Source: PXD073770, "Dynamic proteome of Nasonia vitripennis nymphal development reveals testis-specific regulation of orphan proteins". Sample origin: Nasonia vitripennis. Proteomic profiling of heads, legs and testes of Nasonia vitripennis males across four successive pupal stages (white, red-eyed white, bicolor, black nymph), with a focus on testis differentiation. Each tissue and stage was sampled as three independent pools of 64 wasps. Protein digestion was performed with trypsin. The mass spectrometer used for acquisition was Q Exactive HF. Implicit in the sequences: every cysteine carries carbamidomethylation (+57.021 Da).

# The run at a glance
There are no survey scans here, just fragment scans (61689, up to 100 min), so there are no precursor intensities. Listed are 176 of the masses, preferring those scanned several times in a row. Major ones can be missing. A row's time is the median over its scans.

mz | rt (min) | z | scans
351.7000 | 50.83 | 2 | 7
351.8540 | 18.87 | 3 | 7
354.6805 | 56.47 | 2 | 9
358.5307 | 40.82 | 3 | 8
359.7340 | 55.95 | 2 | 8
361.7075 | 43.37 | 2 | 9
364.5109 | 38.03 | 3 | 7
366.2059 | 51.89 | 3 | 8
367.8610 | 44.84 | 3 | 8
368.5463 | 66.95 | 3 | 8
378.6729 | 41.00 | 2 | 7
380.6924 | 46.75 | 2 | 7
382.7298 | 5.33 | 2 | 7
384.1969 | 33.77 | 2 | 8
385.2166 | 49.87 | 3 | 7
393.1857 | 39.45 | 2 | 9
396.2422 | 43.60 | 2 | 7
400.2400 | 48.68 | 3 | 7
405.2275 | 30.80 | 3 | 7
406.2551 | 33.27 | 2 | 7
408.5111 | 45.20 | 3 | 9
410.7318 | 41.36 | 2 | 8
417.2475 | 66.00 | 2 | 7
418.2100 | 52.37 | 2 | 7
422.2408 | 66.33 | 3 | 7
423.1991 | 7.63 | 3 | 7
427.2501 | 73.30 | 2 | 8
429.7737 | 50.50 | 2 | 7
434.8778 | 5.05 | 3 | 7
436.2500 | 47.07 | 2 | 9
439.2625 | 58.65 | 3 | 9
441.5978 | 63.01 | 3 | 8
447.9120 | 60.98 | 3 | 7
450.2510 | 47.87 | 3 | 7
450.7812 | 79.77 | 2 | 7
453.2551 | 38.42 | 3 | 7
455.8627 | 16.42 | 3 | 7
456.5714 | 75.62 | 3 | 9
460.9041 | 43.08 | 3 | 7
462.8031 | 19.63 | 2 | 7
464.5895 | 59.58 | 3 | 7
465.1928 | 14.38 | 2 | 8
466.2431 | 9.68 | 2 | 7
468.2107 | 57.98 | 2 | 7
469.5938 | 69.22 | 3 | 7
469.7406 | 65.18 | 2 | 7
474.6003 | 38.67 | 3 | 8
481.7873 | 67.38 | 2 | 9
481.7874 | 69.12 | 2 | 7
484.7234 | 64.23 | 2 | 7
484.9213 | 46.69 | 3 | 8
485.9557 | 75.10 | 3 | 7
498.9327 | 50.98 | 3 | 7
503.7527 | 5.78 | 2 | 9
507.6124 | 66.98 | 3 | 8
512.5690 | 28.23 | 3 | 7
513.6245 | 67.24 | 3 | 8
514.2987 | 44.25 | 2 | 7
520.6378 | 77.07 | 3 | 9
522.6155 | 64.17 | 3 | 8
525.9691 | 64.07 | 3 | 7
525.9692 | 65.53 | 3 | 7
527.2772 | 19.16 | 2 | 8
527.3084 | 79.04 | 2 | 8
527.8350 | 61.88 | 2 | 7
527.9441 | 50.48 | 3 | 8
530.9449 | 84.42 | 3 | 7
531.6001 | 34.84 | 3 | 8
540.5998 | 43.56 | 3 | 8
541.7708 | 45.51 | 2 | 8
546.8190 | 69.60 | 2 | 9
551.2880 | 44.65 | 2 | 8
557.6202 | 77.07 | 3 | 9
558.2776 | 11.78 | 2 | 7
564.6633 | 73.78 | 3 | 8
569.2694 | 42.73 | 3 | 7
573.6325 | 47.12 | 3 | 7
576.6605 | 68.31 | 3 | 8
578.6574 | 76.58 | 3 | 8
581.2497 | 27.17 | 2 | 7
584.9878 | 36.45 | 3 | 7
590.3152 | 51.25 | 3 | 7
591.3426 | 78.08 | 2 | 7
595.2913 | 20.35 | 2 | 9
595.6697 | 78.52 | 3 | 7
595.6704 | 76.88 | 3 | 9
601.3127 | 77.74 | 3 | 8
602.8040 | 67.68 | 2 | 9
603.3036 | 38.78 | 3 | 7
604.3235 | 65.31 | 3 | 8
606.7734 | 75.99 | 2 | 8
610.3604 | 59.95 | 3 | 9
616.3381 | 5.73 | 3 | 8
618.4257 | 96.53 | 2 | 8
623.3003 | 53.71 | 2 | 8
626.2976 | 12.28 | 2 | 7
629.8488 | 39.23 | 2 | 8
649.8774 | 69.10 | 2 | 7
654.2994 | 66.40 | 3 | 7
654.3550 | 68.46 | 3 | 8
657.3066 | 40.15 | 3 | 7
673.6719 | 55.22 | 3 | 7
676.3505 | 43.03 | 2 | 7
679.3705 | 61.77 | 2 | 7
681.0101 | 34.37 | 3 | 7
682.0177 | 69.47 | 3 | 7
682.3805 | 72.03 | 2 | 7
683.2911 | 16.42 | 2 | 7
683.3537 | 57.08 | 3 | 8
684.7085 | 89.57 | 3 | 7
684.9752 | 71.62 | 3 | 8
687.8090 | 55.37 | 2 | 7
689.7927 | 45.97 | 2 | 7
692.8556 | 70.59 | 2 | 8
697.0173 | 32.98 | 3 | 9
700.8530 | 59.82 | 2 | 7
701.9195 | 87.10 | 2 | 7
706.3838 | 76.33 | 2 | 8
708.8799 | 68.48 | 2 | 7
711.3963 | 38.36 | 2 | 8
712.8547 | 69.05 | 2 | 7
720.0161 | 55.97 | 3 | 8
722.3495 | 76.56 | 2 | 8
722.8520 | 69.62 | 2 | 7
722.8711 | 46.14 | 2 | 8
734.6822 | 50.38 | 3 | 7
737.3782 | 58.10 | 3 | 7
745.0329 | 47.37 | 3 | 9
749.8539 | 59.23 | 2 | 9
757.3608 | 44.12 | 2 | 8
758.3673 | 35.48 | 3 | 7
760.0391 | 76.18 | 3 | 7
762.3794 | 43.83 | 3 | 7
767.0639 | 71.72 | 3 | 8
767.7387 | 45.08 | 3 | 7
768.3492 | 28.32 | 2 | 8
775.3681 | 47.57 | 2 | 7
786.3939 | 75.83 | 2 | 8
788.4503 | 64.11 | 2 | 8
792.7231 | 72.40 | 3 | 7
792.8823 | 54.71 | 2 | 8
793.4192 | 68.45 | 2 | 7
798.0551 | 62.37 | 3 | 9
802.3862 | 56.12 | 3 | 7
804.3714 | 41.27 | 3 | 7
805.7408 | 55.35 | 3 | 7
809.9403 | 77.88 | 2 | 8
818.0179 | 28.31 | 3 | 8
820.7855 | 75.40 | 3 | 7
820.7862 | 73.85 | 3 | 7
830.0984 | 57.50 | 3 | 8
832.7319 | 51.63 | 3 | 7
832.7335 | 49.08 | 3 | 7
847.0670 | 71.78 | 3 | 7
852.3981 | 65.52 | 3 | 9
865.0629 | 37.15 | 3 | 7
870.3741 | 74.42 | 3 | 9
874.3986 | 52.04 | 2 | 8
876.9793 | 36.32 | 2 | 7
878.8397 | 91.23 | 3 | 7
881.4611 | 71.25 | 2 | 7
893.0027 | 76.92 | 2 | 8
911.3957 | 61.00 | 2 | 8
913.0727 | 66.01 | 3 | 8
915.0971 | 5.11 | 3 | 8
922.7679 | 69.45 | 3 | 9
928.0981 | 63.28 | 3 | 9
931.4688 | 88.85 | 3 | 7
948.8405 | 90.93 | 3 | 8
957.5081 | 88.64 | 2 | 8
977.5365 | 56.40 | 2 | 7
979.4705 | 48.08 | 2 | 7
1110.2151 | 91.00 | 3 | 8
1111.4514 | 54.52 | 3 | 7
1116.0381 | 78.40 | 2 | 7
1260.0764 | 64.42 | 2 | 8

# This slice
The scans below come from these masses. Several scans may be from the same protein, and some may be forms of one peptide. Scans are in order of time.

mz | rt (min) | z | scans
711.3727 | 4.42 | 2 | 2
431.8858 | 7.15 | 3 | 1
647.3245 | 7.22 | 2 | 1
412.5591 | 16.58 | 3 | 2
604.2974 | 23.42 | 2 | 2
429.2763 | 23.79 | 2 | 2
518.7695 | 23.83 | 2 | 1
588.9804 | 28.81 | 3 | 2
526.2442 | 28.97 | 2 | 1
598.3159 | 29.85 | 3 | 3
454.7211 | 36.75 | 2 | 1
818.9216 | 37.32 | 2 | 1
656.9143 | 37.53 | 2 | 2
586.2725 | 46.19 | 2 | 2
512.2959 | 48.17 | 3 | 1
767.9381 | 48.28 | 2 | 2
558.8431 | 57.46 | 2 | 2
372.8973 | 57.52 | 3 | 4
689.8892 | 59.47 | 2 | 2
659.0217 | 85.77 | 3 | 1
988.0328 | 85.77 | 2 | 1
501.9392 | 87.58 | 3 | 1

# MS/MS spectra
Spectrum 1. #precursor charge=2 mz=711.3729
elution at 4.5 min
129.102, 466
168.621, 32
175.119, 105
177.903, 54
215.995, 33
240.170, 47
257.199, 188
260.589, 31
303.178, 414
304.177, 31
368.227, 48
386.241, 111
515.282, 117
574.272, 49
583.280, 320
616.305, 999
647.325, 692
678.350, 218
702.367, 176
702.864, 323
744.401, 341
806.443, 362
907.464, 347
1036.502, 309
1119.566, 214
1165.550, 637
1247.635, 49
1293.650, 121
Assigned peaks: y(1)+ = 175.119 | y(2)+ = 303.178 | y(5)+ = 616.305 | y(6)+ = 744.401 | y(7)+ = 907.464 | y(8)+ = 1036.502 | y(9)+ = 1165.550 | y(9)++ = 583.280 | y(10)+ = 1293.650 | y(10)++ = 647.325 | b(2)+ = 257.199 | b(3)+ = 386.241 | b(4)+ = 515.282 | b(5)+ = 678.350 | b(6)+ = 806.443 | b(9)+ = 1119.566 | b(10)+ = 1247.635 | y(9)-H2O++ = 574.272 | b(2)-NH3+ = 240.170 | b(3)-H2O+ = 368.227 | p-H2O++ = 702.367 | p-NH3++ = 702.864
Ranked matches:
1. KKEEYKPSEQR (prob. 99%)
Protein: Large ribosomal subunit protein eL6 (A0A7M7QWL5)

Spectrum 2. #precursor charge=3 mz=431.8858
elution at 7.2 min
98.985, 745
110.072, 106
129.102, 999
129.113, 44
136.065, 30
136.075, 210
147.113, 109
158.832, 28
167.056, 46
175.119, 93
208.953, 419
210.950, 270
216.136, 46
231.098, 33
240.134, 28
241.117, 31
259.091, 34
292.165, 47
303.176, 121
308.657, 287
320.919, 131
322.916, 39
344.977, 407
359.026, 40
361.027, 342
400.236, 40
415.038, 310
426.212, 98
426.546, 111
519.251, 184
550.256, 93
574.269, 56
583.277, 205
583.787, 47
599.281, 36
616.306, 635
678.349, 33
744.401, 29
Against scan 1, this peptide measures about 128.10 Da lighter. Recurring here: scan 1's y(1)+, y(2)+, y(5)+, y(6)+ and y(9)++. Shifted by that mass: that scan's b(5)+ to 550.256 (b(4)+ here), b(6)+ to 678.349 (b(5)+ here).
Assigned peaks: y(1)+ = 175.119 | y(2)+ = 303.176 | y(4)+ = 519.251 | y(5)+ = 616.306 | y(5)++ = 308.657 | y(6)+ = 744.401 | y(9)++ = 583.277 | b(4)+ = 550.256 | b(5)+ = 678.349 | y(5)-NH3+ = 599.281 | y(9)-H2O++ = 574.269 | b(2)-H2O+ = 240.134 | b(2)-NH3+ = 241.117 | p-NH3+++ = 426.212 | Imm-R = 129.113 | Imm-Y = 136.075 | p-NH3+++ iso1 = 426.546
Ranked matches:
1. KEEYKPSEQR (prob. 99%)
Protein: Large ribosomal subunit protein eL6 (A0A7M7QWL5)

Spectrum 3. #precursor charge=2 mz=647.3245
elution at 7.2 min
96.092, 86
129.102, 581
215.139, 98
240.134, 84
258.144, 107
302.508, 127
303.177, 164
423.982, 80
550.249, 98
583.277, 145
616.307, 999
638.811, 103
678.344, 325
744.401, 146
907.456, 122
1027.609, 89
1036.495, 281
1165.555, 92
The same neutral mass as scan 2, in a different charge state and at about the same time. Shared peaks include that scan's b(4)+, b(5)+, y(2)+, y(5)+, y(6)+ and y(9)++.
Assigned peaks: y(2)+ = 303.177 | y(5)+ = 616.307 | y(6)+ = 744.401 | y(7)+ = 907.456 | y(8)+ = 1036.495 | y(9)+ = 1165.555 | y(9)++ = 583.277 | b(2)+ = 258.144 | b(4)+ = 550.249 | b(5)+ = 678.344 | b(2)-H2O+ = 240.134 | p-NH3++ = 638.811
Ranked matches:
1. KEEYKPSEQR (prob. 99%)
Protein: Large ribosomal subunit protein eL6 (A0A7M7QWL5)

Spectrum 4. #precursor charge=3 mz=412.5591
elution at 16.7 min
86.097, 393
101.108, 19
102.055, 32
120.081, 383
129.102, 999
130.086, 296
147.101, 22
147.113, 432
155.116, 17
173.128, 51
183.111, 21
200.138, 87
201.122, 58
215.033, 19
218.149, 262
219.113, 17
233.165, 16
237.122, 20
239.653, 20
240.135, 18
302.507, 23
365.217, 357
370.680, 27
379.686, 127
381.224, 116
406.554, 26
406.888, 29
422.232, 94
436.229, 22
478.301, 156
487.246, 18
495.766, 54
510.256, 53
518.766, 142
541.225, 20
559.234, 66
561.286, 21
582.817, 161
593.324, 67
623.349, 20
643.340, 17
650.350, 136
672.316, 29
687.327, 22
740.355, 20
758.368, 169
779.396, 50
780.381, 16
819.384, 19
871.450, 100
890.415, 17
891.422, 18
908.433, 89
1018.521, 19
Assigned peaks: y(1)+ = 147.113 | y(2)+ = 218.149 | y(3)+ = 365.217 | y(3)++ = 183.111 | y(4)+ = 478.301 | y(4)++ = 239.653 | y(5)+ = 593.324 | y(6)+ = 650.350 | y(7)+ = 779.396 | y(8)+ = 908.433 | y(9)++ = 518.766 | y(10)++ = 582.817 | b(2)+ = 200.138 | b(6)+ = 643.340 | b(7)+ = 758.368 | b(7)++ = 379.686 | b(8)+ = 871.450 | b(8)++ = 436.229 | b(9)+ = 1018.521 | y(1)-H2O+ = 129.102 | y(1)-NH3+ = 130.086 | y(2)-NH3+ = 201.122 | y(8)-H2O+ = 890.415 | y(9)-NH3++ = 510.256 | b(7)-H2O+ = 740.355 | b(7)-H2O++ = 370.680 | p-H2O+++ = 406.554 | p-NH3+++ = 406.888 | internal-FA = 219.113 | Imm-L/I = 86.097 | Imm-K = 101.108 | Imm-E = 102.055 | Imm-F = 120.081 | y(8)-H2O+ iso1 = 891.422
Ranked matches:
1. AKKEEGDIFAK (prob. 99%)
Protein: Large ribosomal subunit protein eL6 (A0A7M7QWL5)

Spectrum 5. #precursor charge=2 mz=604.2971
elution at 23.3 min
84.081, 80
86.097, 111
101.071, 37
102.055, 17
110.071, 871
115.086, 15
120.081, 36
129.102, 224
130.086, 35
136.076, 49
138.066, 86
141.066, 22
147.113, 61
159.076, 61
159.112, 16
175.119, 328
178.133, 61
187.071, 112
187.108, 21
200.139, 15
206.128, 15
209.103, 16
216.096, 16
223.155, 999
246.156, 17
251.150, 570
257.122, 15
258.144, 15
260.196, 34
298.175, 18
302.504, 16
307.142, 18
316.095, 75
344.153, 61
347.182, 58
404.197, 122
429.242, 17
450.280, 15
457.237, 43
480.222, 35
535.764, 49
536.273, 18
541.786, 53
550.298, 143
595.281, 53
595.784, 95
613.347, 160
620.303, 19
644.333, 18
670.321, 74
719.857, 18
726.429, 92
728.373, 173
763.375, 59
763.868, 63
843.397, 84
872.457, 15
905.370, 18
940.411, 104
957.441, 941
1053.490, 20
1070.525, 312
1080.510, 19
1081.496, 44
Assigned peaks: y(1)+ = 175.119 | y(3)+ = 450.280 | y(4)+ = 613.347 | y(5)+ = 728.373 | y(6)+ = 843.397 | y(7)+ = 957.441 | y(8)+ = 1070.525 | y(8)++ = 535.764 | b(2)+ = 251.150 | b(4)+ = 480.222 | b(7)+ = 905.370 | y(7)-NH3+ = 940.411 | y(8)-NH3+ = 1053.490 | b(3)-H2O+ = 347.182 | a(2)+ = 223.155 | p-NH3++ = 595.784 | Imm-K-NH3 = 84.081 | Imm-L/I = 86.097 | Imm-H = 110.071 | Imm-F = 120.081 | Imm-Y = 136.076
Ranked matches:
1. HINDDYFKR (prob. 99%)
Protein: Large ribosomal subunit protein eL6 (A0A7M7QWL5)

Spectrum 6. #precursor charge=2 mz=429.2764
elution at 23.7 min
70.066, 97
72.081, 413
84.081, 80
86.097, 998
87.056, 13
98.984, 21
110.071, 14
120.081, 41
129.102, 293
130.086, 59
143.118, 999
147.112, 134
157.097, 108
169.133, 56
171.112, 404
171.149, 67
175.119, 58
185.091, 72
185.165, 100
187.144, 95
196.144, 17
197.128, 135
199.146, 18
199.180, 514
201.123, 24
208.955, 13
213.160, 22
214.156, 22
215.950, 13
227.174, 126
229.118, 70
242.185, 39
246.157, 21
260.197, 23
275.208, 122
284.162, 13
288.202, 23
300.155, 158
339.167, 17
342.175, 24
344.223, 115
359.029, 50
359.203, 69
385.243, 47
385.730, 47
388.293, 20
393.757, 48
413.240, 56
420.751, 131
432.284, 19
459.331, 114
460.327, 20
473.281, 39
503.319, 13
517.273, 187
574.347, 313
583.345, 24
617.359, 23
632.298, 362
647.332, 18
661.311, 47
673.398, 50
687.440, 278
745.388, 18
Assigned peaks: y(1)+ = 147.112 | y(2)+ = 275.208 | y(3)+ = 388.293 | y(4)+ = 459.331 | y(6)+ = 687.440 | y(6)++ = 344.223 | y(7)++ = 393.757 | b(2)+ = 171.112 | b(6)+ = 583.345 | y(1)-H2O+ = 129.102 | y(1)-NH3+ = 130.086 | y(7)-NH3++ = 385.243 | a(2)+ = 143.118 | internal-VI-CO = 185.165 | internal-ID-CO = 201.123 | internal-VI = 213.160 | internal-ID = 229.118 | internal-IK = 242.185 | internal-IDA = 300.155 | internal-IDAI = 413.240 | Imm-V = 72.081 | Imm-K-NH3 = 84.081 | Imm-L/I = 86.097
Ranked matches:
1. AVIDAIKK (prob. 99%)
Protein: Large ribosomal subunit protein eL6 (A0A7M7QWL5)

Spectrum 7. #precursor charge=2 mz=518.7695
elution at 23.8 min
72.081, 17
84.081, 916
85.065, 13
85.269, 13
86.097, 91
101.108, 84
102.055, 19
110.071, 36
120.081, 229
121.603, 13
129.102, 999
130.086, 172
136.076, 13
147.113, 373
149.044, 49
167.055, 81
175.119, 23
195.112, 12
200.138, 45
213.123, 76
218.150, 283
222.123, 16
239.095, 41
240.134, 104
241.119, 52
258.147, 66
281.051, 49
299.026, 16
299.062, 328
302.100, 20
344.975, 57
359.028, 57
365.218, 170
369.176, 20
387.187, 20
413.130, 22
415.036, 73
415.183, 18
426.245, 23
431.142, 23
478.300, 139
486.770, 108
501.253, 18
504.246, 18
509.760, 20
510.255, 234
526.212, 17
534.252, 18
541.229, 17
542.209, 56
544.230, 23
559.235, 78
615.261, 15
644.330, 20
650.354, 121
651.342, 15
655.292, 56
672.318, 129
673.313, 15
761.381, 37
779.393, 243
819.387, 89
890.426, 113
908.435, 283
Relative to scan 4, the neutral mass is about 199.13 Da lighter. The peaks in common include scan 4's y(1)+, y(2)+, y(3)+, y(4)+, y(6)+, y(7)+ and y(8)+. Shifted by that mass: that scan's b(7)+ to 559.235 (b(5)+ here), b(8)+ to 672.318 (b(6)+ here), b(9)+ to 819.387 (b(7)+ here).
Assigned peaks: y(1)+ = 147.113 | y(2)+ = 218.150 | y(3)+ = 365.218 | y(4)+ = 478.300 | y(6)+ = 650.354 | y(7)+ = 779.393 | y(8)+ = 908.435 | b(2)+ = 258.147 | b(3)+ = 387.187 | b(5)+ = 559.235 | b(6)+ = 672.318 | b(7)+ = 819.387 | b(8)+ = 890.426 | y(1)-H2O+ = 129.102 | y(1)-NH3+ = 130.086 | y(2)-H2O+ = 200.138 | y(7)-H2O+ = 761.381 | b(2)-H2O+ = 240.134 | b(2)-NH3+ = 241.119 | b(3)-H2O+ = 369.176 | b(5)-H2O+ = 541.229 | b(5)-NH3+ = 542.209 | b(6)-NH3+ = 655.292 | a(1)+ = 101.108 | p-H2O++ = 509.760 | p-NH3++ = 510.255 | internal-EGD = 302.100 | internal-EGDI = 415.183 | internal-EEGD = 431.142 | Imm-K-NH3 = 84.081 | Imm-L/I = 86.097 | Imm-E = 102.055 | Imm-F = 120.081
Ranked matches:
1. KEEGDIFAK (prob. 99%)
Protein: Large ribosomal subunit protein eL6 (A0A7M7QWL5)

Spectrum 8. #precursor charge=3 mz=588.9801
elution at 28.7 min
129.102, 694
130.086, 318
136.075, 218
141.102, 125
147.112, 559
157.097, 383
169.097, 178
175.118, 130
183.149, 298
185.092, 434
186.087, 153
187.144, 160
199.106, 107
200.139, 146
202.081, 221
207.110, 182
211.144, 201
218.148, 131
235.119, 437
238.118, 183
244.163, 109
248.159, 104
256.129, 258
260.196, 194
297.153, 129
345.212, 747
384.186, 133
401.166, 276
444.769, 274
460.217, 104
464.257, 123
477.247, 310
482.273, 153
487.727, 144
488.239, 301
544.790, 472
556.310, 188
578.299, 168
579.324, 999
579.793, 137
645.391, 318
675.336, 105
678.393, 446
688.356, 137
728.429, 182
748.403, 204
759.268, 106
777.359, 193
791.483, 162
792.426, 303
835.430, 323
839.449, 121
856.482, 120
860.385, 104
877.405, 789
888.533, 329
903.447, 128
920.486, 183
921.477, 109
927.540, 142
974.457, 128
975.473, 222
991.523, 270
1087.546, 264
Assigned peaks: y(1)+ = 147.112 | y(2)+ = 248.159 | y(3)+ = 345.212 | y(4)+ = 482.273 | y(5)+ = 579.324 | y(6)+ = 678.393 | y(7)+ = 791.483 | y(8)+ = 888.533 | y(8)++ = 444.769 | b(2)+ = 200.139 | b(4)+ = 477.247 | b(6)+ = 675.336 | b(8)+ = 877.405 | b(9)+ = 974.457 | b(9)++ = 487.727 | b(10)+ = 1087.546 | y(1)-H2O+ = 129.102 | y(1)-NH3+ = 130.086 | y(4)-H2O+ = 464.257 | b(3)-NH3+ = 297.153 | b(4)-NH3+ = 460.217 | b(8)-NH3+ = 860.385 | internal-PI-CO = 183.149 | internal-AN = 186.087 | internal-PT = 199.106 | internal-PI = 211.144 | internal-PH = 235.119 | internal-PTSD = 401.166 | Imm-Y = 136.075
Ranked matches:
1. KANYPTSDPIVPHPTK (prob. 99%)
Protein: Large ribosomal subunit protein eL6 (A0A7M7QWL5)
Looks chimeric with: SPAQM[Oxidation]GNTLLK (2+, m/z 588.31): b(2)+ = 185.092 | b(3)+ = 256.129 | y(2)+ = 260.196 | b(4)+ = 384.186 | y(6)+ = 645.391 | y(7)+ = 792.426 | y(8)+ = 920.486 | y(9)+ = 991.523

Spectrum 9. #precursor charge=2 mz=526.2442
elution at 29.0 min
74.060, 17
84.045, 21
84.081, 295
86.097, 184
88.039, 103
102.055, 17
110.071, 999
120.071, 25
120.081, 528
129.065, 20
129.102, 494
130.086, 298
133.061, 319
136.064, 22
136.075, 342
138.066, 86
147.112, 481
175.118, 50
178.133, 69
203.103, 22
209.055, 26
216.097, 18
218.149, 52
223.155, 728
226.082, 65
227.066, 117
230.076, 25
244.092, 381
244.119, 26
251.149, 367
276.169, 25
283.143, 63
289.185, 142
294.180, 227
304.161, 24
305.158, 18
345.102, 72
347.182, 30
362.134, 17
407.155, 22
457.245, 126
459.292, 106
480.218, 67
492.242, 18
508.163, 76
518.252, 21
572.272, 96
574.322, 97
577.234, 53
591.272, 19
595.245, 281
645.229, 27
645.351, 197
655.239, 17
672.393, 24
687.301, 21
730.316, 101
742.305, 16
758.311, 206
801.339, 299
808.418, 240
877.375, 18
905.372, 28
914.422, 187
Against scan 5, the neutral mass is about 156.11 Da lighter. The peaks in common include that scan's b(2)+, b(4)+ and b(7)+. Shifted by that mass: that scan's y(3)+ to 294.180 (y(2)+ here), y(4)+ to 457.245 (y(3)+ here), y(5)+ to 572.272 (y(4)+ here), y(6)+ to 687.301 (y(5)+ here), y(7)+ to 801.339 (y(6)+ here).
Assigned peaks: y(1)+ = 147.112 | y(2)+ = 294.180 | y(3)+ = 457.245 | y(4)+ = 572.272 | y(5)+ = 687.301 | y(6)+ = 801.339 | y(7)+ = 914.422 | b(2)+ = 251.149 | b(4)+ = 480.218 | b(5)+ = 595.245 | b(6)+ = 758.311 | b(7)+ = 905.372 | y(1)-H2O+ = 129.102 | y(1)-NH3+ = 130.086 | y(2)-H2O+ = 276.169 | b(3)-H2O+ = 347.182 | b(5)-H2O+ = 577.234 | a(2)+ = 223.155 | a(6)+ = 730.316 | internal-ND = 230.076 | internal-NDD = 345.102 | internal-NDDY = 508.163 | Imm-K-NH3 = 84.081 | Imm-L/I = 86.097 | Imm-D = 88.039 | Imm-H = 110.071 | Imm-F = 120.081 | Imm-Y = 136.075
Ranked matches:
1. HINDDYFK (prob. 99%)
Protein: Large ribosomal subunit protein eL6 (A0A7M7QWL5)
Looks chimeric with: DQYADGIAAK (2+, m/z 526.26): y(2)+ = 218.149 | b(2)+ = 244.092 | y(3)+ = 289.185 | b(3)+ = 407.155 | y(5)+ = 459.292 | y(6)+ = 574.322 | y(7)+ = 645.351 | y(8)+ = 808.418

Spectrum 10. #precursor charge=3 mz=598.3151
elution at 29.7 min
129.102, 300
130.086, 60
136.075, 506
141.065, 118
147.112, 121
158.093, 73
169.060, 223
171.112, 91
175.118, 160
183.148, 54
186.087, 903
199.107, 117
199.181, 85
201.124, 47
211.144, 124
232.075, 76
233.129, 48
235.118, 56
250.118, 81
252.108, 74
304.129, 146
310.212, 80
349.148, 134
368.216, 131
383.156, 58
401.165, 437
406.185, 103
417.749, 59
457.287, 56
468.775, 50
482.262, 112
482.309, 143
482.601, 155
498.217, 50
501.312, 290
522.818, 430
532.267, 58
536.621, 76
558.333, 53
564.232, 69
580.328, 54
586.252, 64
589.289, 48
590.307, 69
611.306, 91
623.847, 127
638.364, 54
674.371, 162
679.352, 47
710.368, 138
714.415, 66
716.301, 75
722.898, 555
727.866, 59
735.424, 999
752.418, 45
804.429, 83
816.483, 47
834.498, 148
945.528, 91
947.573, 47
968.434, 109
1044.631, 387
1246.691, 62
Assigned peaks: y(1)+ = 175.118 | y(4)+ = 501.312 | y(5)+ = 638.364 | y(6)+ = 735.424 | y(6)++ = 368.216 | y(7)+ = 834.498 | y(7)++ = 417.749 | y(8)+ = 947.573 | y(9)+ = 1044.631 | y(9)++ = 522.818 | y(10)++ = 580.328 | y(11)+ = 1246.691 | y(11)++ = 623.847 | y(12)++ = 674.371 | y(13)++ = 722.898 | y(14)++ = 804.429 | y(14)+++ = 536.621 | b(2)+ = 186.087 | b(3)+ = 349.148 | y(7)-H2O+ = 816.483 | b(2)-NH3+ = 169.060 | a(2)+ = 158.093 | internal-PT-CO = 171.112 | internal-PI-CO = 183.148 | internal-PT = 199.107 | internal-PI = 211.144 | internal-PH = 235.118 | internal-PIV = 310.212 | internal-PTSD = 401.165 | internal-PTSDP = 498.217 | internal-PTSDPI = 611.306 | Imm-Y = 136.075
Ranked matches:
1. ANYPTSDPIVPHPTKR (prob. 99%)
Protein: Large ribosomal subunit protein eL6 (A0A7M7QWL5)

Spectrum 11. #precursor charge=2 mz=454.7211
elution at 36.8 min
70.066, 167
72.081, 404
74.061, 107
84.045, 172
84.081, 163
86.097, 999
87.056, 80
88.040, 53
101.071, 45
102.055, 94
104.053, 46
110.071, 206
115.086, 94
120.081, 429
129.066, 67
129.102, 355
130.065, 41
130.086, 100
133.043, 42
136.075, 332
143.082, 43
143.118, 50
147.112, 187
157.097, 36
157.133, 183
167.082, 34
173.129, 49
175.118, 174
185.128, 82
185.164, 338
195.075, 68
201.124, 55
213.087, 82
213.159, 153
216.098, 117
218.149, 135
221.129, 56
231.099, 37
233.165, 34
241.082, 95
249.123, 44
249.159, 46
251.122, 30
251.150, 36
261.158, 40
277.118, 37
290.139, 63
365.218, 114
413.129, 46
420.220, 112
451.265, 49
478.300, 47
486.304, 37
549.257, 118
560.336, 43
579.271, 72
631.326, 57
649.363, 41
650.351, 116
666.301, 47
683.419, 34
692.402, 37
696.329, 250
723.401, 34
Relative to scan 7, this peptide measures about 128.10 Da lighter. Recurring here: scan 7's y(1)+, y(2)+, y(3)+, y(4)+ and y(6)+.
Assigned peaks: y(1)+ = 147.112 | y(2)+ = 218.149 | y(3)+ = 365.218 | y(4)+ = 478.300 | y(6)+ = 650.351 | y(1)-H2O+ = 129.102 | y(1)-NH3+ = 130.086 | y(2)-NH3+ = 201.124 | b(2)-H2O+ = 241.082 | b(4)-H2O+ = 413.129 | a(1)+ = 102.055 | a(2)+ = 231.099 | Imm-E-H2O = 84.045 | Imm-K-NH3 = 84.081 | Imm-L/I = 86.097 | Imm-D = 88.040 | Imm-F = 120.081
Ranked matches:
1. EEGDIFAK (prob. 99%)
Protein: Large ribosomal subunit protein eL6 (A0A7M7QWL5)

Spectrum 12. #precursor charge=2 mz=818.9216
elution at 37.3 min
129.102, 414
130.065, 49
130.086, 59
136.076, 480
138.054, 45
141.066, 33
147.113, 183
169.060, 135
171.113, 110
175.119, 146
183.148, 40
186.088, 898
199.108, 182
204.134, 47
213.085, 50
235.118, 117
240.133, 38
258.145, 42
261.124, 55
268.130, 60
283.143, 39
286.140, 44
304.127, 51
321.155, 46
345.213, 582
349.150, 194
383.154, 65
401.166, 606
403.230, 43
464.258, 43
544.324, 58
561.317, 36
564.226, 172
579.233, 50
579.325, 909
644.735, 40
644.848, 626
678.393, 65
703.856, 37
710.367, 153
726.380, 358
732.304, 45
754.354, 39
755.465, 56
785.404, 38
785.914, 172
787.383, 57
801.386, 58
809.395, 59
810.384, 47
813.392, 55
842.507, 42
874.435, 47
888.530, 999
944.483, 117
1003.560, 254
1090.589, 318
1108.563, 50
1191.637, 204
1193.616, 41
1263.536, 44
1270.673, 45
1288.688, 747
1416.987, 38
Compared with scan 8, this peptide measures about 128.09 Da lighter. The peaks in common include that scan's y(1)+, y(3)+, y(5)+, y(6)+ and y(8)+. Moved by the same mass: scan 8's b(4)+ to 349.150 (b(3)+ here).
Assigned peaks: y(1)+ = 147.113 | y(3)+ = 345.213 | y(5)+ = 579.325 | y(6)+ = 678.393 | y(8)+ = 888.530 | y(9)+ = 1003.560 | y(10)+ = 1090.589 | y(11)+ = 1191.637 | y(12)+ = 1288.688 | y(12)++ = 644.848 | y(13)++ = 726.380 | b(2)+ = 186.088 | b(3)+ = 349.150 | y(1)-H2O+ = 129.102 | y(1)-NH3+ = 130.086 | y(4)-H2O+ = 464.258 | y(5)-H2O+ = 561.317 | y(12)-H2O+ = 1270.673 | b(2)-NH3+ = 169.060 | a(3)+ = 321.155 | internal-PT-CO = 171.113 | internal-PT = 199.108 | internal-DP = 213.085 | internal-PH = 235.118 | internal-YP = 261.124 | internal-PTS-H2O = 268.130 | internal-PTS = 286.140 | internal-PTSD = 401.166 | internal-PIVPH = 544.324 | Imm-Y = 136.076
Ranked matches:
1. ANYPTSDPIVPHPTK (prob. 99%)
Protein: Large ribosomal subunit protein eL6 (A0A7M7QWL5)

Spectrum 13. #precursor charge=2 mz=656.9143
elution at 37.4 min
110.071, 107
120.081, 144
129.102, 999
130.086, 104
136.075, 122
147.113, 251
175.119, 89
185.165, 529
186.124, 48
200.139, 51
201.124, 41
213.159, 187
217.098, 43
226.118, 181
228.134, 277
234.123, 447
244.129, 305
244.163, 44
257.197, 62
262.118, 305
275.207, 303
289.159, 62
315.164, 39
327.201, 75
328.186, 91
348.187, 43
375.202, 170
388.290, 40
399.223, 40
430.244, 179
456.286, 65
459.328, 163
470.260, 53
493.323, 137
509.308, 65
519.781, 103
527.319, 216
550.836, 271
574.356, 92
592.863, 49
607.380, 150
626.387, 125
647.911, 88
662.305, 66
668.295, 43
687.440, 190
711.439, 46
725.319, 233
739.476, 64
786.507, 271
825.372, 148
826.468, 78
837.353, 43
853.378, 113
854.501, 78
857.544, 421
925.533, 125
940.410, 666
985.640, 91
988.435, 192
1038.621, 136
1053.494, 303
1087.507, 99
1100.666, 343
Compared with scan 6, the neutral mass is about 455.28 Da heavier. Shared peaks include scan 6's y(1)+, y(2)+, y(3)+, y(4)+ and y(6)+. Shifted by that mass: that scan's b(2)+ to 626.387 (b(6)+ here), b(6)+ to 1038.621 (b(10)+ here).
Assigned peaks: y(1)+ = 147.113 | y(2)+ = 275.207 | y(3)+ = 388.290 | y(4)+ = 459.328 | y(5)+ = 574.356 | y(6)+ = 687.440 | y(7)+ = 786.507 | y(8)+ = 857.544 | y(9)+ = 985.640 | y(9)++ = 493.323 | y(10)+ = 1100.666 | y(10)++ = 550.836 | y(11)++ = 607.380 | b(2)+ = 213.159 | b(3)+ = 328.186 | b(4)+ = 456.286 | b(5)+ = 527.319 | b(6)+ = 626.387 | b(7)+ = 739.476 | b(8)+ = 854.501 | b(9)+ = 925.533 | b(10)+ = 1038.621 | y(1)-H2O+ = 129.102 | y(1)-NH3+ = 130.086 | y(2)-H2O+ = 257.197 | b(5)-H2O+ = 509.308 | a(2)+ = 185.165 | p-H2O++ = 647.911 | internal-KA = 200.139 | internal-DK = 244.129 | internal-DKA = 315.164 | internal-AVID = 399.223
Ranked matches:
1. VIDKAVIDAIKK (prob. 99%)
Protein: Large ribosomal subunit protein eL6 (A0A7M7QWL5)
Looks chimeric with: NFISQGSYENR (2+, m/z 657.81): y(1)+ = 175.119 | b(2)+ = 262.118 | y(2)+ = 289.159 | b(3)+ = 375.202 | y(5)+ = 668.295 | y(6)+ = 725.319 | y(7)+ = 853.378 | y(8)+ = 940.410 | y(9)+ = 1053.494

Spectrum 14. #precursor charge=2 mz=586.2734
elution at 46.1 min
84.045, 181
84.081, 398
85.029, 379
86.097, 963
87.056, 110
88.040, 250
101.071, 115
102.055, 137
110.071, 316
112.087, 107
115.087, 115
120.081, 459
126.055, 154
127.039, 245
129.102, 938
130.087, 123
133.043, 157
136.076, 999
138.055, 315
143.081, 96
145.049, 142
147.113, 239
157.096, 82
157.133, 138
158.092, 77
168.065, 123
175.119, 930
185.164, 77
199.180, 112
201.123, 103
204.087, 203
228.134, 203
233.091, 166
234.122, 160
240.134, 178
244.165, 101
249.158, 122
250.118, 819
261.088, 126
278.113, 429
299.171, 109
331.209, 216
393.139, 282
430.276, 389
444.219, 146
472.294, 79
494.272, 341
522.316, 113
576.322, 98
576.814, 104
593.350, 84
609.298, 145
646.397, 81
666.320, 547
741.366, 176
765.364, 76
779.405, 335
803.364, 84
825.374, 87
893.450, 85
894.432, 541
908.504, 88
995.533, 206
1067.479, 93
Assigned peaks: y(1)+ = 175.119 | y(4)+ = 494.272 | y(5)+ = 609.298 | y(6)+ = 666.320 | y(7)+ = 779.405 | y(8)+ = 894.432 | b(2)+ = 278.113 | b(3)+ = 393.139 | y(1)-NH3+ = 158.092 | b(2)-NH3+ = 261.088 | a(1)+ = 87.056 | a(2)+ = 250.118 | internal-GV-CO = 129.102 | internal-GV = 157.096 | Imm-L/I = 86.097 | Imm-D = 88.040 | Imm-R-NH3 = 112.087 | Imm-Y = 136.076
Ranked matches:
1. NYDLGN[Deamidated]GVYR (prob. 99%)
Protein: Large ribosomal subunit protein eL6 (A0A7M7QWL5)

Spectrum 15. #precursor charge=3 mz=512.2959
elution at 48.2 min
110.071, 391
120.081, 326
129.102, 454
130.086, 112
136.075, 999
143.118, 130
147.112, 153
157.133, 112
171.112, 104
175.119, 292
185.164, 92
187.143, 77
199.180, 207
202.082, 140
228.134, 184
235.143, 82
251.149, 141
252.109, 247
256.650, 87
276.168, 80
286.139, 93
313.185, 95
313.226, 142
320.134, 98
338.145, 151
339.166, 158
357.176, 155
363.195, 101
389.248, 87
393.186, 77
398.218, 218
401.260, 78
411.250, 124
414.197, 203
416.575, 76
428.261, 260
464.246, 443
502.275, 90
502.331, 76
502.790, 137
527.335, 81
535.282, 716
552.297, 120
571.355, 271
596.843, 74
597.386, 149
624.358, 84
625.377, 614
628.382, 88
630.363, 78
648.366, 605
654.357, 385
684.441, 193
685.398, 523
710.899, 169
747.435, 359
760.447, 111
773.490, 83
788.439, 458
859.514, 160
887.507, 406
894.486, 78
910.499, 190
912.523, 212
Assigned peaks: y(1)+ = 175.119 | y(2)+ = 276.168 | y(3)+ = 363.195 | y(4)+ = 464.246 | y(5)+ = 535.282 | y(6)+ = 648.366 | y(7)+ = 747.435 | y(8)+ = 910.499 | b(4)++ = 256.650 | b(5)+ = 625.377 | b(6)+ = 788.439 | b(7)+ = 887.507 | b(11)++ = 630.363 | a(5)+ = 597.386 | a(6)+ = 760.447 | a(7)+ = 859.514 | internal-IN = 228.134 | Imm-Y = 136.075
Ranked matches:
1. RINQIYVIATSTR (prob. 99%)
Protein: Large ribosomal subunit protein eL6 (A0A7M7QWL5)

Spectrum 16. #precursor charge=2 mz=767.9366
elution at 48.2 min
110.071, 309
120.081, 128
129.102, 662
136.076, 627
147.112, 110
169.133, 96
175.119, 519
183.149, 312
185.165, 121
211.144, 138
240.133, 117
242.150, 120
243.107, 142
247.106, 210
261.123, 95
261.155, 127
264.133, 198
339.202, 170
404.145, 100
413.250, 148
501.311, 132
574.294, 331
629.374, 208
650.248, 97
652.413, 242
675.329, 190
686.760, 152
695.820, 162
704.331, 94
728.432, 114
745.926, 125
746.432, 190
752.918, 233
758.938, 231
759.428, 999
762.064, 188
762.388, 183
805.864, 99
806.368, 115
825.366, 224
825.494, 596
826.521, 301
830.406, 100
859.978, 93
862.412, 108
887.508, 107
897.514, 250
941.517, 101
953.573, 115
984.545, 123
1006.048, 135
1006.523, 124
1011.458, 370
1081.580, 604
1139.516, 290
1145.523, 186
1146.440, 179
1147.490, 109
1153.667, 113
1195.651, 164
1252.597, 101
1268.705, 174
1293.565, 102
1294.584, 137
Assigned peaks: y(1)+ = 175.119 | b(7)+ = 887.508 | p-H2O++ = 758.938 | p-NH3++ = 759.428 | Imm-Y = 136.076
Ranked matches:
1. RINQIYVIATSTR (prob. 60%)
Protein: Large ribosomal subunit protein eL6 (A0A7M7QWL5), if the peptide is right

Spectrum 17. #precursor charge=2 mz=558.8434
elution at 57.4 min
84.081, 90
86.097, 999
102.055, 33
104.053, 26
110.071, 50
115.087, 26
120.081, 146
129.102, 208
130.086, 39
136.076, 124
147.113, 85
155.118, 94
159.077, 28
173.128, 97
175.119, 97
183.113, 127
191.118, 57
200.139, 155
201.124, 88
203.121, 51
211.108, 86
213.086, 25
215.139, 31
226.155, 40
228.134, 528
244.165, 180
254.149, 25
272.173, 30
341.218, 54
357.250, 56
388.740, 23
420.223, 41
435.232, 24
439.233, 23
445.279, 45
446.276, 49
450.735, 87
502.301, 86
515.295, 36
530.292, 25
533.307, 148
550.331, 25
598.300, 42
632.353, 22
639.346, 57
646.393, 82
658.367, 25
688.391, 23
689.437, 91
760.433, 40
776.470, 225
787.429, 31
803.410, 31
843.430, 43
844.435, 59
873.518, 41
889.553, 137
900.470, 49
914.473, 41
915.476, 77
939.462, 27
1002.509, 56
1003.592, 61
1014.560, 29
Assigned peaks: y(1)+ = 147.113 | y(2)+ = 244.165 | y(3)+ = 357.250 | y(6)+ = 689.437 | y(7)+ = 776.470 | y(7)++ = 388.740 | y(8)+ = 889.553 | y(8)++ = 445.279 | y(9)+ = 1003.592 | y(9)++ = 502.301 | b(2)+ = 228.134 | b(3)+ = 341.218 | b(7)+ = 760.433 | b(8)+ = 873.518 | y(1)-H2O+ = 129.102 | y(1)-NH3+ = 130.086 | y(2)-H2O+ = 226.155 | b(2)-NH3+ = 211.108 | a(2)+ = 200.139 | p-NH3++ = 550.331 | internal-SGFK = 420.223 | internal-GFKL = 446.276 | Imm-K-NH3 = 84.081 | Imm-L/I = 86.097 | Imm-F = 120.081
Ranked matches:
1. INLSGFKLPK (prob. 99%)
Protein: Large ribosomal subunit protein eL6 (A0A7M7QWL5)
Looks chimeric with: LSAGFSIYTR (2+, m/z 557.80): y(1)+ = 175.119 | b(2)+ = 201.124 | y(3)+ = 439.233 | y(5)+ = 639.346 | y(7)+ = 843.430 | y(8)+ = 914.473

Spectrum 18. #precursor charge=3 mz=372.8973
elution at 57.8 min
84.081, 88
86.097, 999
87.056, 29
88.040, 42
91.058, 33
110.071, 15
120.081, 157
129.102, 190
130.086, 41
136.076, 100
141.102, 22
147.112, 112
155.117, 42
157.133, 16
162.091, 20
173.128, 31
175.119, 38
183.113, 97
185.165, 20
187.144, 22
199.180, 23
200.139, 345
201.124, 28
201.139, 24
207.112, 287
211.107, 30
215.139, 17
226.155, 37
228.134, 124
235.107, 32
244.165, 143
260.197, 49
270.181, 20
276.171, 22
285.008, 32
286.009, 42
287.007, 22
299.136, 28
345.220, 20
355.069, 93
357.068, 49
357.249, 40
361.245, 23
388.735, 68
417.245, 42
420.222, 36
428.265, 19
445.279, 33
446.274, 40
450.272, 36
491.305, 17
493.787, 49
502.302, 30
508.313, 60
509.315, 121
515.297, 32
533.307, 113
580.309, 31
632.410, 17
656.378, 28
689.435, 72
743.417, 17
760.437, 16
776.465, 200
The same neutral mass as scan 17, at another charge and at about the same time. Recurring here: that scan's y(1)+, y(2)+, y(3)+, y(6)+, y(7)+, y(7)++, y(8)++ and y(9)++.
Assigned peaks: y(1)+ = 147.112 | y(2)+ = 244.165 | y(3)+ = 357.249 | y(5)+ = 632.410 | y(6)+ = 689.435 | y(6)++ = 345.220 | y(7)+ = 776.465 | y(7)++ = 388.735 | y(8)++ = 445.279 | y(9)++ = 502.302 | b(2)+ = 228.134 | b(7)+ = 760.437 | y(1)-H2O+ = 129.102 | y(1)-NH3+ = 130.086 | y(2)-H2O+ = 226.155 | y(9)-NH3++ = 493.787 | b(2)-NH3+ = 211.107 | a(2)+ = 200.139 | internal-LS-CO = 173.128 | internal-LS-H2O = 183.113 | internal-LS = 201.124 | internal-FK = 276.171 | internal-SGFK = 420.222 | internal-GFKL = 446.274 | Imm-K-NH3 = 84.081 | Imm-L/I = 86.097 | Imm-N = 87.056 | Imm-F = 120.081
Ranked matches:
1. INLSGFKLPK (prob. 99%)
Protein: Large ribosomal subunit protein eL6 (A0A7M7QWL5)

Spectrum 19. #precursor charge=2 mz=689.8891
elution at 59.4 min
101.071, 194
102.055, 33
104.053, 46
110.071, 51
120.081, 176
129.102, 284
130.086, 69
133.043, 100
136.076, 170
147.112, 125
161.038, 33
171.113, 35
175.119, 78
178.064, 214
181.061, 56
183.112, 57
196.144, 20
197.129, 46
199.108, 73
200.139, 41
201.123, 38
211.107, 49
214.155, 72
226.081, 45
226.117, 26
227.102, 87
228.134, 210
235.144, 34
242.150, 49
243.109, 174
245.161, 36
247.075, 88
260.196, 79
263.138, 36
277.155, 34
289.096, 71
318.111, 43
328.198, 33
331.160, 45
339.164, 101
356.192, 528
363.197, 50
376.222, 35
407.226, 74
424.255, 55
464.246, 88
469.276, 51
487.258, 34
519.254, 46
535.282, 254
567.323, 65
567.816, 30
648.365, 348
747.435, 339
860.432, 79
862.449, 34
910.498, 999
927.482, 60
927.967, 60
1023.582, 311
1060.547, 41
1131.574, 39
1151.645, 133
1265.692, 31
Relative to scan 15, this peptide measures about 156.10 Da lighter. The peaks in common include that scan's y(1)+, y(3)+, y(4)+, y(5)+, y(6)+, y(7)+ and y(8)+. Shifted by that mass: that scan's b(5)+ to 469.276 (b(4)+ here).
Assigned peaks: y(1)+ = 175.119 | y(3)+ = 363.197 | y(4)+ = 464.246 | y(5)+ = 535.282 | y(6)+ = 648.365 | y(7)+ = 747.435 | y(8)+ = 910.498 | y(9)+ = 1023.582 | y(10)+ = 1151.645 | y(11)+ = 1265.692 | b(2)+ = 228.134 | b(3)+ = 356.192 | b(4)+ = 469.276 | y(10)-H2O++ = 567.323 | y(10)-NH3++ = 567.816 | b(2)-NH3+ = 211.107 | b(3)-NH3+ = 339.164 | a(2)+ = 200.139 | a(3)+ = 328.198 | internal-QI-CO = 214.155 | internal-YV-CO = 235.144 | internal-QI = 242.150 | internal-NQ = 243.109 | internal-YV = 263.138 | internal-IY = 277.155 | internal-IYV = 376.222 | internal-NQIY = 519.254 | Imm-Q = 101.071 | Imm-Y = 136.076
Ranked matches:
1. INQIYVIATSTR (prob. 99%)
Protein: Large ribosomal subunit protein eL6 (A0A7M7QWL5)

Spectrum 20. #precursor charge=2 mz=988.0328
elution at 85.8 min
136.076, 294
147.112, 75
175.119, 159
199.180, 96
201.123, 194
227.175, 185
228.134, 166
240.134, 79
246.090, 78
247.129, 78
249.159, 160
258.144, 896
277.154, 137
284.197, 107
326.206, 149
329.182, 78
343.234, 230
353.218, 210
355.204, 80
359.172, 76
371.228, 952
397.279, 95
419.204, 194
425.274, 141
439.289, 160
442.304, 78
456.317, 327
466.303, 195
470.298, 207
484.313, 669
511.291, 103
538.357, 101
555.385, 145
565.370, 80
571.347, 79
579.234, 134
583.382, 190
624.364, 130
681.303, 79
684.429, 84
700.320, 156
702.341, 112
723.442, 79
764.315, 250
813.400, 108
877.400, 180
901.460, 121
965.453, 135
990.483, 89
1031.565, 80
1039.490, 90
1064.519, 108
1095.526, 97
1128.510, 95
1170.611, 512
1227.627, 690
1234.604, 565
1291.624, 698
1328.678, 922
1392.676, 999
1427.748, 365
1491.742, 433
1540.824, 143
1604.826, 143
Assigned peaks: y(1)+ = 175.119 | y(3)+ = 419.204 | y(4)+ = 579.234 | y(6)+ = 764.315 | y(7)+ = 877.400 | y(8)+ = 990.483 | y(10)+ = 1234.604 | y(11)+ = 1291.624 | y(12)+ = 1392.676 | y(13)+ = 1491.742 | y(14)+ = 1604.826 | b(3)+ = 258.144 | b(4)+ = 371.228 | b(5)+ = 484.313 | b(6)+ = 583.382 | b(7)+ = 684.429 | y(6)-CH4SO+ = 700.320 | y(7)-CH4SO+ = 813.400 | y(10)-CH4SO+ = 1170.611 | y(11)-CH4SO+ = 1227.627 | y(12)-CH4SO+ = 1328.678 | y(13)-CH4SO+ = 1427.748 | y(14)-CH4SO+ = 1540.824 | b(3)-H2O+ = 240.134 | b(4)-H2O+ = 353.218 | b(5)-H2O+ = 466.303 | b(6)-H2O+ = 565.370 | b(8)-H2O+ = 723.442 | a(4)+ = 343.234 | a(5)+ = 456.317 | a(6)+ = 555.385 | internal-LL-CO = 199.180 | internal-VT = 201.123 | internal-LL = 227.175 | internal-IN = 228.134 | internal-GLL = 284.197 | internal-GLLL = 397.279
Ranked matches:
1. SGLLLVTGPFLINACPM[Oxidation]R (prob. 99%)
Protein: Large ribosomal subunit protein eL6 (A0A7M7QWL5)

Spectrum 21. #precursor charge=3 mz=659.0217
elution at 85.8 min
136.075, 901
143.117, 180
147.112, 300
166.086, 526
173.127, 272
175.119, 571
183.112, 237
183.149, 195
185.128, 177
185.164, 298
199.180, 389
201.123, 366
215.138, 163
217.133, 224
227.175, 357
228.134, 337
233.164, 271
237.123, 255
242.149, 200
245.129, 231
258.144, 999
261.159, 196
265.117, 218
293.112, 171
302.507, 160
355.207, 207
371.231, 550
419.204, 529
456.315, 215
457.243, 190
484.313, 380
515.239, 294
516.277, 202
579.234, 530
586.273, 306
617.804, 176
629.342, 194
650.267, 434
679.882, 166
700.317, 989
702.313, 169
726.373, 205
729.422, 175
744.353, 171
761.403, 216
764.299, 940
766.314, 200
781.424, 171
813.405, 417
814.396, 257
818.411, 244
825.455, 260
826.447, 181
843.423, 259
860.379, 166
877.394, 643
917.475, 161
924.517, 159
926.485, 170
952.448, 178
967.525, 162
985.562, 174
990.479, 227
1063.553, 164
The same neutral mass as scan 20, at another charge and at about the same time. Shared peaks include that scan's b(4)+, b(5)+, y(1)+, y(3)+, y(4)+, y(6)+, y(7)+ and y(8)+.
Assigned peaks: y(1)+ = 175.119 | y(3)+ = 419.204 | y(4)+ = 579.234 | y(5)+ = 650.267 | y(6)+ = 764.299 | y(7)+ = 877.394 | y(8)+ = 990.479 | y(10)++ = 617.804 | b(3)+ = 258.144 | b(4)+ = 371.231 | b(5)+ = 484.313 | b(10)+ = 985.562 | y(3)-CH4SO+ = 355.207 | y(4)-CH4SO+ = 515.239 | y(5)-CH4SO+ = 586.273 | y(6)-CH4SO+ = 700.317 | y(7)-NH3+ = 860.379 | y(8)-CH4SO+ = 926.485 | a(5)+ = 456.315
Ranked matches:
1. SGLLLVTGPFLINACPM[Oxidation]R (prob. 99%)
Protein: Large ribosomal subunit protein eL6 (A0A7M7QWL5)

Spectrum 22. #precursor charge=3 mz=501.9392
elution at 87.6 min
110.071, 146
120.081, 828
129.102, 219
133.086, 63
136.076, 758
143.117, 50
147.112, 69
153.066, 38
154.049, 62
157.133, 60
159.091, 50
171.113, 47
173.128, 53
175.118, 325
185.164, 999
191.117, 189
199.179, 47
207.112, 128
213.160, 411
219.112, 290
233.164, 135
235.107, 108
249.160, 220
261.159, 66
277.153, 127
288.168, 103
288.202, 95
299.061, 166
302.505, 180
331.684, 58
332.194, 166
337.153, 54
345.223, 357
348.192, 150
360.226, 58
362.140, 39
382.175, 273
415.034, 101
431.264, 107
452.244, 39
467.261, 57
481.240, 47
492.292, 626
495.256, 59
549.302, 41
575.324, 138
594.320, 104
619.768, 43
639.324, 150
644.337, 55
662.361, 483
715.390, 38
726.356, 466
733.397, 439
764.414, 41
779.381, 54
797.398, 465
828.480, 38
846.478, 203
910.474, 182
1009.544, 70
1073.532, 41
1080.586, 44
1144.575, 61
Assigned peaks: y(1)+ = 175.118 | y(2)+ = 288.202 | y(3)+ = 345.223 | y(4)+ = 492.292 | y(5)+ = 639.324 | y(6)+ = 726.356 | y(7)+ = 797.398 | y(8)+ = 910.474 | y(9)+ = 1073.532 | y(10)+ = 1144.575 | b(2)+ = 213.160 | b(3)+ = 360.226 | b(4)+ = 431.264 | b(5)+ = 594.320 | y(5)-CH4SO+ = 575.324 | y(6)-CH4SO+ = 662.361 | y(7)-CH4SO+ = 733.397 | y(7)-H2O+ = 779.381 | y(8)-CH4SO+ = 846.478 | y(9)-CH4SO+ = 1009.544 | a(2)+ = 185.164 | internal-GL-CO = 143.117 | internal-GL = 171.113 | internal-FA-CO = 191.117 | internal-AY-CO = 207.112 | internal-FA = 219.112 | internal-LF-CO = 233.164 | internal-AY = 235.107 | internal-YL-CO = 249.160 | internal-LF = 261.159 | internal-YL = 277.153 | internal-LFA = 332.194 | internal-AYL = 348.192 | internal-FAY = 382.175 | internal-LFAY = 495.256 | Imm-F = 120.081 | Imm-Y = 136.076
Ranked matches:
1. VLFAYLASM[Oxidation]FGLR (prob. 99%)
Protein: Large ribosomal subunit protein eL6 (A0A7M7QWL5)

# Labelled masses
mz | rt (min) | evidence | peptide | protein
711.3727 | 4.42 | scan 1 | KKEEYKPSEQR | Large ribosomal subunit protein eL6 (A0A7M7QWL5)
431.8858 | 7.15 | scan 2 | KEEYKPSEQR | Large ribosomal subunit protein eL6 (A0A7M7QWL5)
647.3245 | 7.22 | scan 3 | KEEYKPSEQR | Large ribosomal subunit protein eL6 (A0A7M7QWL5)
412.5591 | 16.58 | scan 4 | AKKEEGDIFAK | Large ribosomal subunit protein eL6 (A0A7M7QWL5)
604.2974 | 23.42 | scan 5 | HINDDYFKR | Large ribosomal subunit protein eL6 (A0A7M7QWL5)
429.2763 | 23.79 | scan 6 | AVIDAIKK | Large ribosomal subunit protein eL6 (A0A7M7QWL5)
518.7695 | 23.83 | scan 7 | KEEGDIFAK | Large ribosomal subunit protein eL6 (A0A7M7QWL5)
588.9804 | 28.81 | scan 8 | KANYPTSDPIVPHPTK | Large ribosomal subunit protein eL6 (A0A7M7QWL5)
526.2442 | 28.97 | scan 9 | HINDDYFK | Large ribosomal subunit protein eL6 (A0A7M7QWL5)
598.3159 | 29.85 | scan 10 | ANYPTSDPIVPHPTKR | Large ribosomal subunit protein eL6 (A0A7M7QWL5)
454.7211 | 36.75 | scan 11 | EEGDIFAK | Large ribosomal subunit protein eL6 (A0A7M7QWL5)
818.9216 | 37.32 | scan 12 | ANYPTSDPIVPHPTK | Large ribosomal subunit protein eL6 (A0A7M7QWL5)
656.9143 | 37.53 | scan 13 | VIDKAVIDAIKK | Large ribosomal subunit protein eL6 (A0A7M7QWL5)
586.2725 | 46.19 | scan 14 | NYDLGN[Deamidated]GVYR | Large ribosomal subunit protein eL6 (A0A7M7QWL5)
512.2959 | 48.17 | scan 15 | RINQIYVIATSTR | Large ribosomal subunit protein eL6 (A0A7M7QWL5)
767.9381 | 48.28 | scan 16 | RINQIYVIATSTR (uncertain) | Large ribosomal subunit protein eL6 (A0A7M7QWL5), if the peptide is right
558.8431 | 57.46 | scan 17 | INLSGFKLPK | Large ribosomal subunit protein eL6 (A0A7M7QWL5)
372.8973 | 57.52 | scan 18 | INLSGFKLPK | Large ribosomal subunit protein eL6 (A0A7M7QWL5)
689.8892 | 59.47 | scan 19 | INQIYVIATSTR | Large ribosomal subunit protein eL6 (A0A7M7QWL5)
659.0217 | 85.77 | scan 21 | SGLLLVTGPFLINACPM[Oxidation]R | Large ribosomal subunit protein eL6 (A0A7M7QWL5)
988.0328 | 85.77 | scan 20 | SGLLLVTGPFLINACPM[Oxidation]R | Large ribosomal subunit protein eL6 (A0A7M7QWL5)
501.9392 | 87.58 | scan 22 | VLFAYLASM[Oxidation]FGLR | Large ribosomal subunit protein eL6 (A0A7M7QWL5)

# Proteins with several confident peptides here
- Scans 1, 2, 3, 4, 5, 6, 7, 8, 9, 10, 11, 12, 13, 14, 15, 17, 18, 19, 20, 21 and 22: 18 peptides of Large ribosomal subunit protein eL6 (A0A7M7QWL5). These scans cover residues 35-44, 97-113, 152-201, 207-228, 234-245 and 251-263 of its 273 residues. Scan 16 may belong here too.